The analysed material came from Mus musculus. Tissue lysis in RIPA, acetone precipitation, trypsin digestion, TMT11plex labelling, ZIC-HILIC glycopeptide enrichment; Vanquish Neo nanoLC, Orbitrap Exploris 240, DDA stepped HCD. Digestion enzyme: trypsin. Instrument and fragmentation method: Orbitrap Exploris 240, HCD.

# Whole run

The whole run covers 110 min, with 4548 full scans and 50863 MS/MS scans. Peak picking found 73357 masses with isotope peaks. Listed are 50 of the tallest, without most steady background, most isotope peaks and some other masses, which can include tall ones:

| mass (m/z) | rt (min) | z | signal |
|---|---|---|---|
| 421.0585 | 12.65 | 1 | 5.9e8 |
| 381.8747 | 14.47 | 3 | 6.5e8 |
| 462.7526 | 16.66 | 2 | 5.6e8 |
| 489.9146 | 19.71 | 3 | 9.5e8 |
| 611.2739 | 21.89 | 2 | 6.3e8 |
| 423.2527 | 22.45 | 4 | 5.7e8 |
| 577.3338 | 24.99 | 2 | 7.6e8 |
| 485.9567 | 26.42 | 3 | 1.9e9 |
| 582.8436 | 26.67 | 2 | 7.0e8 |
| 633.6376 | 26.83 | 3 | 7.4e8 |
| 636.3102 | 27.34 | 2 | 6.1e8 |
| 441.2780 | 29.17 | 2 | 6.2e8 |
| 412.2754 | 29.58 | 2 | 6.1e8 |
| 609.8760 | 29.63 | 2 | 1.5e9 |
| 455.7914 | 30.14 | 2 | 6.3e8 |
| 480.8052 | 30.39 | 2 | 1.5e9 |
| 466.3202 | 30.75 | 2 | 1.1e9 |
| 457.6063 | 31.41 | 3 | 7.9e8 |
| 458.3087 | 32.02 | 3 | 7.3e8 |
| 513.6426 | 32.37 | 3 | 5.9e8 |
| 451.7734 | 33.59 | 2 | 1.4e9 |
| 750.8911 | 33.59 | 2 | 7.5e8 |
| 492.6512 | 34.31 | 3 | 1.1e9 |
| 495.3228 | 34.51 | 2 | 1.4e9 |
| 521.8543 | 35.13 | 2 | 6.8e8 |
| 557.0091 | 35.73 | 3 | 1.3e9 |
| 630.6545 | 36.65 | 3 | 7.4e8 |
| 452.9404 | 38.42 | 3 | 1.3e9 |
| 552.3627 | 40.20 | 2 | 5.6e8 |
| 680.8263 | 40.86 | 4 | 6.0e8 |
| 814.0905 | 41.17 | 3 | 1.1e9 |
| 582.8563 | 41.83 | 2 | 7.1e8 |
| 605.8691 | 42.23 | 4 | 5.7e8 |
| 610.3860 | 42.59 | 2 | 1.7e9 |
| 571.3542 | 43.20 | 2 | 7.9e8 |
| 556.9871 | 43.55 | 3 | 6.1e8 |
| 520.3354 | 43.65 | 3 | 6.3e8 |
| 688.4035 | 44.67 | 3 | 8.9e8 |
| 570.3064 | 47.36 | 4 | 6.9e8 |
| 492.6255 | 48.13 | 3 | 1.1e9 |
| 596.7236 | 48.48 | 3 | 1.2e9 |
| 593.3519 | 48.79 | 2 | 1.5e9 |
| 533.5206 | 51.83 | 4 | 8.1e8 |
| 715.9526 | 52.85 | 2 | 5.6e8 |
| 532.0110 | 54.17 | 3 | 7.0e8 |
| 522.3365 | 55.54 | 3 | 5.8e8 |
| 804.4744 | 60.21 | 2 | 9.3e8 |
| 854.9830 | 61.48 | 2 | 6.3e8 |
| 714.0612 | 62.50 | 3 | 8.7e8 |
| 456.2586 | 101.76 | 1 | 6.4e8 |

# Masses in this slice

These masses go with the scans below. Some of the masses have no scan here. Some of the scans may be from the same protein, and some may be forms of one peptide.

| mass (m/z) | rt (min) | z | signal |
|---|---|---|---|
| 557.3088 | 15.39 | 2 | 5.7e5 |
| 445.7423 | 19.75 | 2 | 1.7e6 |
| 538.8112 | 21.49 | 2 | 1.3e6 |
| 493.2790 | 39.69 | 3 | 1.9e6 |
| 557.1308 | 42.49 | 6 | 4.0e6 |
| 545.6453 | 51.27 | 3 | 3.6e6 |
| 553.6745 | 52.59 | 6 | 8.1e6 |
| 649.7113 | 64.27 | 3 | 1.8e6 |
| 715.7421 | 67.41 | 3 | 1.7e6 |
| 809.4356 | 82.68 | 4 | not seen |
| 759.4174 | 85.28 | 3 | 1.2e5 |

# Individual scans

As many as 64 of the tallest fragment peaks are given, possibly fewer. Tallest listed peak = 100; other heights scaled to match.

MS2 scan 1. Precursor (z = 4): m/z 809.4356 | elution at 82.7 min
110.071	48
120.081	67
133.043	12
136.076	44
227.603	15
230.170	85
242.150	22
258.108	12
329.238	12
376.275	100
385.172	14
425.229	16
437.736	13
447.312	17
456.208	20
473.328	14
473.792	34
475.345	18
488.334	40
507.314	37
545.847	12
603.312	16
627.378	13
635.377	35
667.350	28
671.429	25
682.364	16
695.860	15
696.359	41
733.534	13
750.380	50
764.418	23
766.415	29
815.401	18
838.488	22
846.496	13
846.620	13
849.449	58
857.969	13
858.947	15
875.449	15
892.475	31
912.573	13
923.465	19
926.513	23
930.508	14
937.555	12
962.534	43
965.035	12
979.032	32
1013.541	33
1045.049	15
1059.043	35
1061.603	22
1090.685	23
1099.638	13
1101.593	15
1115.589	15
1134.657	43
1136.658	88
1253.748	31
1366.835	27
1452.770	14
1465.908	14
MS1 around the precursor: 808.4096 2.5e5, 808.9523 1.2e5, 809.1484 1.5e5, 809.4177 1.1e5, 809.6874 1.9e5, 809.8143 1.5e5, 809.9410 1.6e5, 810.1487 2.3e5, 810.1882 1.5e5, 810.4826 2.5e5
Peaks accounted for: y1 at 376.275; cleaved tag at 230.170; Imm-F at 120.081; b13-NH3++ at 849.449; y2 at 507.314; y3 at 635.377; b16++ at 1059.043; b15++ at 979.032; y5 at 892.475; b4 at 671.429; y4 at 764.418; b17++ at 1115.589; y5-NH3 at 875.449; y5-H2O++ at 437.736; b13++ at 857.969; b6 at 912.573; b1 at 329.238; Imm-C(cam) at 133.043
Proposed peptide: (+229.16)-VTQILQSPAFREDLEC(+57.02)LIQEQMK(+229.16) (0.99)
Protein: Gamma-adducin (Add3, Q9QYB5)
Looks chimeric with: (+229.16)-GMGGAFVLVLYDEIK(+229.16)K(+229.16) (3+), giving b5 at 603.312; y2 at 733.534; b6 at 750.380; y3 at 846.620; b8 at 962.534; b9 at 1061.603; y5 at 1090.685; y6 at 1253.748; y7 at 1366.835; b12 at 1452.770; y8 at 1465.908

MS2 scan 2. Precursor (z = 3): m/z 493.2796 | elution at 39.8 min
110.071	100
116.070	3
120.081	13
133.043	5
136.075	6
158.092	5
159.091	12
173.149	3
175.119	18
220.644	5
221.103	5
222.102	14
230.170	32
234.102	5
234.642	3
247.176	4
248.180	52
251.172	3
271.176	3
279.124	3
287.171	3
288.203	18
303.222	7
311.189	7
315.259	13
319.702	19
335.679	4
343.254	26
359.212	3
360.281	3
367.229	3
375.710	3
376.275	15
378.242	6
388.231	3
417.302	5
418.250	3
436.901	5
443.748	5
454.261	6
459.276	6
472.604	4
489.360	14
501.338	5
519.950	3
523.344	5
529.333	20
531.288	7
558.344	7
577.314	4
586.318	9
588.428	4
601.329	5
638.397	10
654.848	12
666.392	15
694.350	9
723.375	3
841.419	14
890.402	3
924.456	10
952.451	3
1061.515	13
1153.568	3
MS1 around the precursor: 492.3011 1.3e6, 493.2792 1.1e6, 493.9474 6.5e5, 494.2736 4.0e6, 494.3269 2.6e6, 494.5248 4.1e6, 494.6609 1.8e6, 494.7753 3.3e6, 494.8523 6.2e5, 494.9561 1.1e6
Peaks accounted for: Imm-H at 110.071; cleaved tag at 230.170; y1 at 376.275; y2 at 489.360; Imm-F at 120.081; b2 at 454.261; Imm-C(cam) at 133.043; b3 at 601.329; y3 at 588.428; b1 at 367.229; b5 at 890.402
Proposed peptide: (+229.16)-HSFC(+57.02)EVLK(+229.16) (0.99)
Protein: NADH-ubiquinone oxidoreductase 75 kDa subunit, mitochondrial (Ndufs1, Q91VD9)

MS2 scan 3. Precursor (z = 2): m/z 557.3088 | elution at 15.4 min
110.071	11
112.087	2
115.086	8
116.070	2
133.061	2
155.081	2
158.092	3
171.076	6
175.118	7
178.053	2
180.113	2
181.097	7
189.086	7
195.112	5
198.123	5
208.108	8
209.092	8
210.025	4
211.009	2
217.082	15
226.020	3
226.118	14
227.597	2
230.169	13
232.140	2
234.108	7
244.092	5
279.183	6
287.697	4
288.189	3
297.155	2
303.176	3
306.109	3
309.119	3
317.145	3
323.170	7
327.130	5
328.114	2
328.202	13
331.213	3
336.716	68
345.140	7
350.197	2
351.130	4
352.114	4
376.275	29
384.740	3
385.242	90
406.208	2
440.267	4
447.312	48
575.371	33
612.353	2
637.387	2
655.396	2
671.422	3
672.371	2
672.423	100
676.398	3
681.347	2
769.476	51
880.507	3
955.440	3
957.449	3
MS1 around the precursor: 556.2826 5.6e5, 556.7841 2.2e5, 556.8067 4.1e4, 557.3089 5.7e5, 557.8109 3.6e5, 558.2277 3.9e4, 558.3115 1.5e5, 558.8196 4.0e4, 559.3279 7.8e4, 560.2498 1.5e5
Peaks accounted for: y4 at 672.423; y5++ at 385.242; y4++ at 336.716; y5 at 769.476; y2 at 447.312; y3 at 575.371; y1 at 376.275; b2 at 217.082; int QP at 226.118; cleaved tag at 230.169; y4-NH3++ at 328.202; b3 at 345.140; a2 at 189.086; int QPP at 323.170; int PP at 195.112; int QP-CO at 198.123; b3-H2O at 327.130; int DQ at 244.092; y6-NH3 at 880.507; a3 at 317.145; int PQA at 297.155; y4-NH3 at 655.396; b3-NH3 at 328.114
Proposed peptide: TDQPPQAK(+229.16) (0.99)
Protein: Heat shock 70 kDa protein 4 (Hspa4, Q61316)

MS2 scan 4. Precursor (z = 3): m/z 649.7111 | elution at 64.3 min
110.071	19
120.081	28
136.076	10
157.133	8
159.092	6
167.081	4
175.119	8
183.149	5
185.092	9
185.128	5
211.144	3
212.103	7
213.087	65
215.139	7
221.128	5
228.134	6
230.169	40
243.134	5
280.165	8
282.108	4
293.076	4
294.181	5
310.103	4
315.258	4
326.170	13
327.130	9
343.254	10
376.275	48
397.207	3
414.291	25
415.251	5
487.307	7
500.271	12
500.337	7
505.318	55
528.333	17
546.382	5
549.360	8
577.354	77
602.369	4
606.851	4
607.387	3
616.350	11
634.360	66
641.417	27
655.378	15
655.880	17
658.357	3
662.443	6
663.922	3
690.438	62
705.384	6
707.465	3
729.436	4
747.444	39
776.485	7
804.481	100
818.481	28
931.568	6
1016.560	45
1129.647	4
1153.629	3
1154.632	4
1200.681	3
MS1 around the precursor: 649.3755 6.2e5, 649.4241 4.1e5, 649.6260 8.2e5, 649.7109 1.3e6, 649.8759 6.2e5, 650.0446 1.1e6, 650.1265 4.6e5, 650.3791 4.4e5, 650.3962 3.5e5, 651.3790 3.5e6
Peaks accounted for: b5 at 804.481; b3 at 577.354; y3 at 634.360; int PD at 213.087; b4 at 690.438; y2 at 505.318; y1 at 376.275; b7 at 1016.560; cleaved tag at 230.169; y4 at 747.444; y5 at 818.481; b2 at 414.291; int PDL at 326.170; y3-H2O at 616.350; b1 at 343.254; Imm-Y at 136.076; int NPD at 327.130; int PD-CO at 185.092; a3 at 549.360; int LA-CO at 157.133; int LE-CO at 215.139; y2-H2O at 487.307; a5 at 776.485; int NP at 212.103; int IN at 228.134; y6 at 931.568; a4 at 662.443; int LA at 185.128; int LE at 243.134; b8 at 1129.647; y4-H2O at 729.436; a1 at 315.258; int PDLA at 397.207; b9 at 1200.681
Proposed peptide: (+229.16)-LAYINPDLALEEK(+229.16) (0.99)
Protein: Stress-induced-phosphoprotein 1 (Stip1, Q60864)

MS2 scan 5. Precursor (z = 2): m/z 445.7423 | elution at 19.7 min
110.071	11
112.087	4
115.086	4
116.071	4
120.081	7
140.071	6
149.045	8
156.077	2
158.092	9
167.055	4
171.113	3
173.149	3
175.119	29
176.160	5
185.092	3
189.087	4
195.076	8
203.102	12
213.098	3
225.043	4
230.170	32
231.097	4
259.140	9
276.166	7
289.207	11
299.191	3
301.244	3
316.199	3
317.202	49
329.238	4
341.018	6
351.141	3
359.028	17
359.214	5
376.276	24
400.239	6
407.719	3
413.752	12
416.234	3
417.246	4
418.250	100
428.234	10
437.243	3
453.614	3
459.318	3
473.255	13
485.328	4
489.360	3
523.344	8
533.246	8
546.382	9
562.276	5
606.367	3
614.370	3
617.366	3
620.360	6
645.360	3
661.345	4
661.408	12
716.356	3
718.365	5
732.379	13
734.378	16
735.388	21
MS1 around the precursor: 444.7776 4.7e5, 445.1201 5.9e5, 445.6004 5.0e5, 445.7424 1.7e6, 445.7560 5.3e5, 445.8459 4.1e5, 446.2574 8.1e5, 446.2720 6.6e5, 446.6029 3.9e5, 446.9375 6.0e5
Peaks accounted for: no ion series assigned
Proposed peptide: no confident match

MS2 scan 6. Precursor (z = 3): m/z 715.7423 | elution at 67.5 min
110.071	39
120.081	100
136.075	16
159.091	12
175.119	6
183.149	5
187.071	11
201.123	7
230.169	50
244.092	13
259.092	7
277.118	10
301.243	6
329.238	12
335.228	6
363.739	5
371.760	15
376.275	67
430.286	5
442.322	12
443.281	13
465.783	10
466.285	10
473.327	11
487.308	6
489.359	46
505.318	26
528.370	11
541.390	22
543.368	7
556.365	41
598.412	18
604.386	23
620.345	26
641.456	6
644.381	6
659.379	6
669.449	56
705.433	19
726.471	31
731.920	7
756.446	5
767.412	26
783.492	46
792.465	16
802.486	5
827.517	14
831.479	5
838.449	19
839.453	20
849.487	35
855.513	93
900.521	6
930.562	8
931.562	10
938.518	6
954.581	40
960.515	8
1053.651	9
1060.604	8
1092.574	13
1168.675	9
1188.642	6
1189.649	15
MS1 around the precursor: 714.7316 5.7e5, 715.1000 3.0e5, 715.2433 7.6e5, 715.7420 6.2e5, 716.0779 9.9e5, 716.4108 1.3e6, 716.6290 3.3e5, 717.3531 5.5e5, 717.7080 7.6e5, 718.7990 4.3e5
Peaks accounted for: b6 at 855.513; y1 at 376.275; b4 at 669.449; cleaved tag at 230.169; y2 at 489.359; b3 at 556.365; b7 at 954.581; y6 at 849.487; b5 at 726.471; y3 at 604.386; y4 at 705.433; y5 at 792.465; a6 at 827.517; y8 at 1092.574; int DQ at 244.092; b2 at 443.281; b1 at 329.238; int GE at 187.071; a3 at 528.370; b9 at 1168.675; b8 at 1053.651; y7-NH3 at 960.515; a4 at 641.456; a1 at 301.243; y6-H2O at 831.479
Proposed peptide: (+229.16)-VNIIGEVVDQGSTDLK(+229.16) (0.99)
Protein: Gamma-adducin (Add3, Q9QYB5)

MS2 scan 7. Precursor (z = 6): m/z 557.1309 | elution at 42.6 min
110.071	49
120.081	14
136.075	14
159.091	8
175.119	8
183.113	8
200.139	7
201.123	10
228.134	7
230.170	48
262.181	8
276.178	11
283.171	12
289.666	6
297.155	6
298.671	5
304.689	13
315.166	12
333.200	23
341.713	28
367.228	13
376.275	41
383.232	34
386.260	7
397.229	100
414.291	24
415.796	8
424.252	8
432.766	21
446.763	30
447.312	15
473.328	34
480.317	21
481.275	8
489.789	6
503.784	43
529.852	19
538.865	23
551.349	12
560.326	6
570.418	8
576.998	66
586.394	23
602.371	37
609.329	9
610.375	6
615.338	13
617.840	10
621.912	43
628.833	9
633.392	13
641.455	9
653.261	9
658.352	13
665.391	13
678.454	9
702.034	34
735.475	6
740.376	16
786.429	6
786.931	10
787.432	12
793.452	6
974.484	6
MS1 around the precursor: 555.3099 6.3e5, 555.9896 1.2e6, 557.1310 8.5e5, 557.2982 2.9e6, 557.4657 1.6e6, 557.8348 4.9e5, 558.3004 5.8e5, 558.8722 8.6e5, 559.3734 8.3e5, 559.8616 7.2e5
Peaks accounted for: b6++ at 397.229; y10+++ at 576.998; Imm-H at 110.071; cleaved tag at 230.170; b8++ at 503.784; y1 at 376.275; y2 at 473.328; y13+++ at 702.034; b7++ at 446.763; b2 at 414.291; y5++ at 538.865; b5++ at 333.200; y14+++ at 740.376; Imm-F at 120.081; b4++ at 304.689; y12+++ at 658.352; y11+++ at 615.338; b5 at 665.391; b3 at 551.349; b3++ at 276.178; b10++ at 617.840; b10-NH3++ at 609.329; y3++ at 415.796; int QV-CO at 200.139; int QV at 228.134; b9++ at 560.326; b6 at 793.452
Proposed peptide: (+229.16)-LAHGGQVNLDMEDHRDEDFVK(+229.16)PK(+229.16) (0.99)
Protein: NSFL1 cofactor p47 (Nsfl1c, Q9CZ44)

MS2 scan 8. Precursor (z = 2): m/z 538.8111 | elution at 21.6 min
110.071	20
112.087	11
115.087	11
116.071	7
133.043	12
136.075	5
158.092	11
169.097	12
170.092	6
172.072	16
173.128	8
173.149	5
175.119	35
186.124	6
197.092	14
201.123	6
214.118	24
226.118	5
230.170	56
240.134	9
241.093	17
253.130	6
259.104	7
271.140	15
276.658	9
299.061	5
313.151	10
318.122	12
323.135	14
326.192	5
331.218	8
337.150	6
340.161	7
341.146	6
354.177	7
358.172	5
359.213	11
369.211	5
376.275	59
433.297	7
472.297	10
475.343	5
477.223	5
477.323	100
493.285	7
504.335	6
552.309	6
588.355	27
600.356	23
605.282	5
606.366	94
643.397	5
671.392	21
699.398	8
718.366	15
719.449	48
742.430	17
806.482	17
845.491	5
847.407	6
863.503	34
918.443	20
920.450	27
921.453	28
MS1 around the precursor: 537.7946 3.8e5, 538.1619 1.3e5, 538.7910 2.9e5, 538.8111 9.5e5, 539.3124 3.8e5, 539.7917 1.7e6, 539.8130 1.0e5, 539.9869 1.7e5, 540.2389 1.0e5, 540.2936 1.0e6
Peaks accounted for: y2 at 477.323; y3 at 606.366; y1 at 376.275; cleaved tag at 230.170; y4 at 719.449; y6 at 863.503; y3-H2O at 588.355; b2 at 214.118; int NGS-H2O at 241.093; y5 at 806.482; int NG at 172.072; b3 at 271.140; b2-NH3 at 197.092; int SL-CO at 173.128; b4-H2O at 340.161; int NGS at 259.104; b4-NH3 at 341.146; b3-H2O at 253.130; int SL at 201.123; a2 at 186.124; y6-H2O at 845.491; b4 at 358.172
Proposed peptide: VNGSLETK(+229.16) (0.99)
Protein: Non-selective voltage-gated ion channel VDAC1 (Vdac1, Q60932)

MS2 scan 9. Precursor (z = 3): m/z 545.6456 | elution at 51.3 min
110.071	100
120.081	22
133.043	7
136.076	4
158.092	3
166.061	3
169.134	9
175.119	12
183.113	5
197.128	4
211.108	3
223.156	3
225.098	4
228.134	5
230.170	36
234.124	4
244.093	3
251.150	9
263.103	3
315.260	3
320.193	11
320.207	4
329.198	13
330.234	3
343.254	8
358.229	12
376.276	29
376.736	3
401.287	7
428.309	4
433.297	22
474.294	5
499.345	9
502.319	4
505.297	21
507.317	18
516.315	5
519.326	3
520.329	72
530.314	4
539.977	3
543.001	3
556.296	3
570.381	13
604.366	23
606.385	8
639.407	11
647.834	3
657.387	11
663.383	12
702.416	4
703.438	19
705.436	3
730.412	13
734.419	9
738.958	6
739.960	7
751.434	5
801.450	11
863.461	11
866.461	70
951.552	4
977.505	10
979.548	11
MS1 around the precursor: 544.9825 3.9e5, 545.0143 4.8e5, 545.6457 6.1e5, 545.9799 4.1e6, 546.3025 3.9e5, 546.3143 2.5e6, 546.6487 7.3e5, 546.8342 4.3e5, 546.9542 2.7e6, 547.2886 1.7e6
Peaks accounted for: cleaved tag at 230.170; y1 at 376.276; y4 at 703.438; y2 at 507.317; b5 at 730.412; b4 at 570.381; b6 at 801.450; b3 at 499.345; y3 at 606.385; Imm-C(cam) at 133.043; a5 at 702.416; b2 at 428.309
Proposed peptide: (+229.16)-VVAAC(+57.02)AMPVMK(+229.16) (0.99)
Protein: NADH-ubiquinone oxidoreductase 75 kDa subunit, mitochondrial (Ndufs1, Q91VD9)

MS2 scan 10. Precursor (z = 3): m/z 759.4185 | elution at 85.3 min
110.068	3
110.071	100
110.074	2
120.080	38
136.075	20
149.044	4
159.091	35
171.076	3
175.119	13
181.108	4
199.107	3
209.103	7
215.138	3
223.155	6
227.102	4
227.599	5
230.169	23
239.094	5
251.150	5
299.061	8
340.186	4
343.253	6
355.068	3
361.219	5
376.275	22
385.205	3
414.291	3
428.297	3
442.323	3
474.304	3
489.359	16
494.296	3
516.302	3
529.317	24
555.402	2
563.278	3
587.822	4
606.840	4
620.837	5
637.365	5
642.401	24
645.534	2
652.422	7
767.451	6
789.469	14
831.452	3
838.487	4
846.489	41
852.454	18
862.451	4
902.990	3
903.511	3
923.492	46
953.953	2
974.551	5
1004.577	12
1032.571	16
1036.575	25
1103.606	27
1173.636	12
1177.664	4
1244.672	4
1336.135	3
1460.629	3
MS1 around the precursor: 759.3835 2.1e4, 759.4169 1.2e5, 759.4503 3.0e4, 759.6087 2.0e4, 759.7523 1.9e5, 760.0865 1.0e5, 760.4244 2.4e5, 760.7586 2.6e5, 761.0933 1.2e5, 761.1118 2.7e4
Peaks accounted for: Imm-H at 110.071; y8 at 923.492; b6 at 846.489; Imm-F at 120.080; Imm-W at 159.091; b8 at 1103.606; y9 at 1036.575; b3 at 529.317; b4 at 642.401; cleaved tag at 230.169; Imm-Y at 136.075; y7 at 852.454; b7 at 1032.571; b5 at 789.469; y1 at 175.119; a7 at 1004.577; y10 at 1173.636; int AH at 209.103; int HL-CO at 223.155; b1 at 343.253; int HL at 251.150; y3 at 361.219; b9++ at 620.837; y5 at 637.365; y11 at 1244.672; int AH-CO at 181.108; y4 at 474.304; b2 at 414.291
Proposed peptide: (+229.16)-LADLFGWAHLANTYISVR (0.99)
Protein: Gamma-adducin (Add3, Q9QYB5)

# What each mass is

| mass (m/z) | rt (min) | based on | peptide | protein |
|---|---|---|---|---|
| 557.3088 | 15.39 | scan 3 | TDQPPQAK(+229.16) | Hspa4 |
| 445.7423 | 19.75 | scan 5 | unassigned | - |
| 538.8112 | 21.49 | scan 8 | VNGSLETK(+229.16) | Vdac1 |
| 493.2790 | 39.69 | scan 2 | (+229.16)-HSFC(+57.02)EVLK(+229.16) | Ndufs1 |
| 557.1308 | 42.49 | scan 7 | (+229.16)-LAHGGQVNLDMEDHRDEDFVK(+229.16)PK(+229.16) | Nsfl1c |
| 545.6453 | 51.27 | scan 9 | (+229.16)-VVAAC(+57.02)AMPVMK(+229.16) | Ndufs1 |
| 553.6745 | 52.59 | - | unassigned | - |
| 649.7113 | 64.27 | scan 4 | (+229.16)-LAYINPDLALEEK(+229.16) | Stip1 |
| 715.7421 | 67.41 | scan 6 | (+229.16)-VNIIGEVVDQGSTDLK(+229.16) | Add3 |
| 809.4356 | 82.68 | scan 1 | (+229.16)-VTQILQSPAFREDLEC(+57.02)LIQEQMK(+229.16) | Add3 |
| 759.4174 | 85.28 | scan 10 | (+229.16)-LADLFGWAHLANTYISVR | Add3 |

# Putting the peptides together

- Scans 1, 6 and 10: 3 peptides of Gamma-adducin (Add3, Q9QYB5). These scans cover residues 58-80, 147-164 and 192-207 of its 706 residues.
- Scans 2 and 9: 2 peptides of NADH-ubiquinone oxidoreductase 75 kDa subunit, mitochondrial (Ndufs1, Q91VD9). These scans cover residues 88-98 and 460-467 of its 727 residues.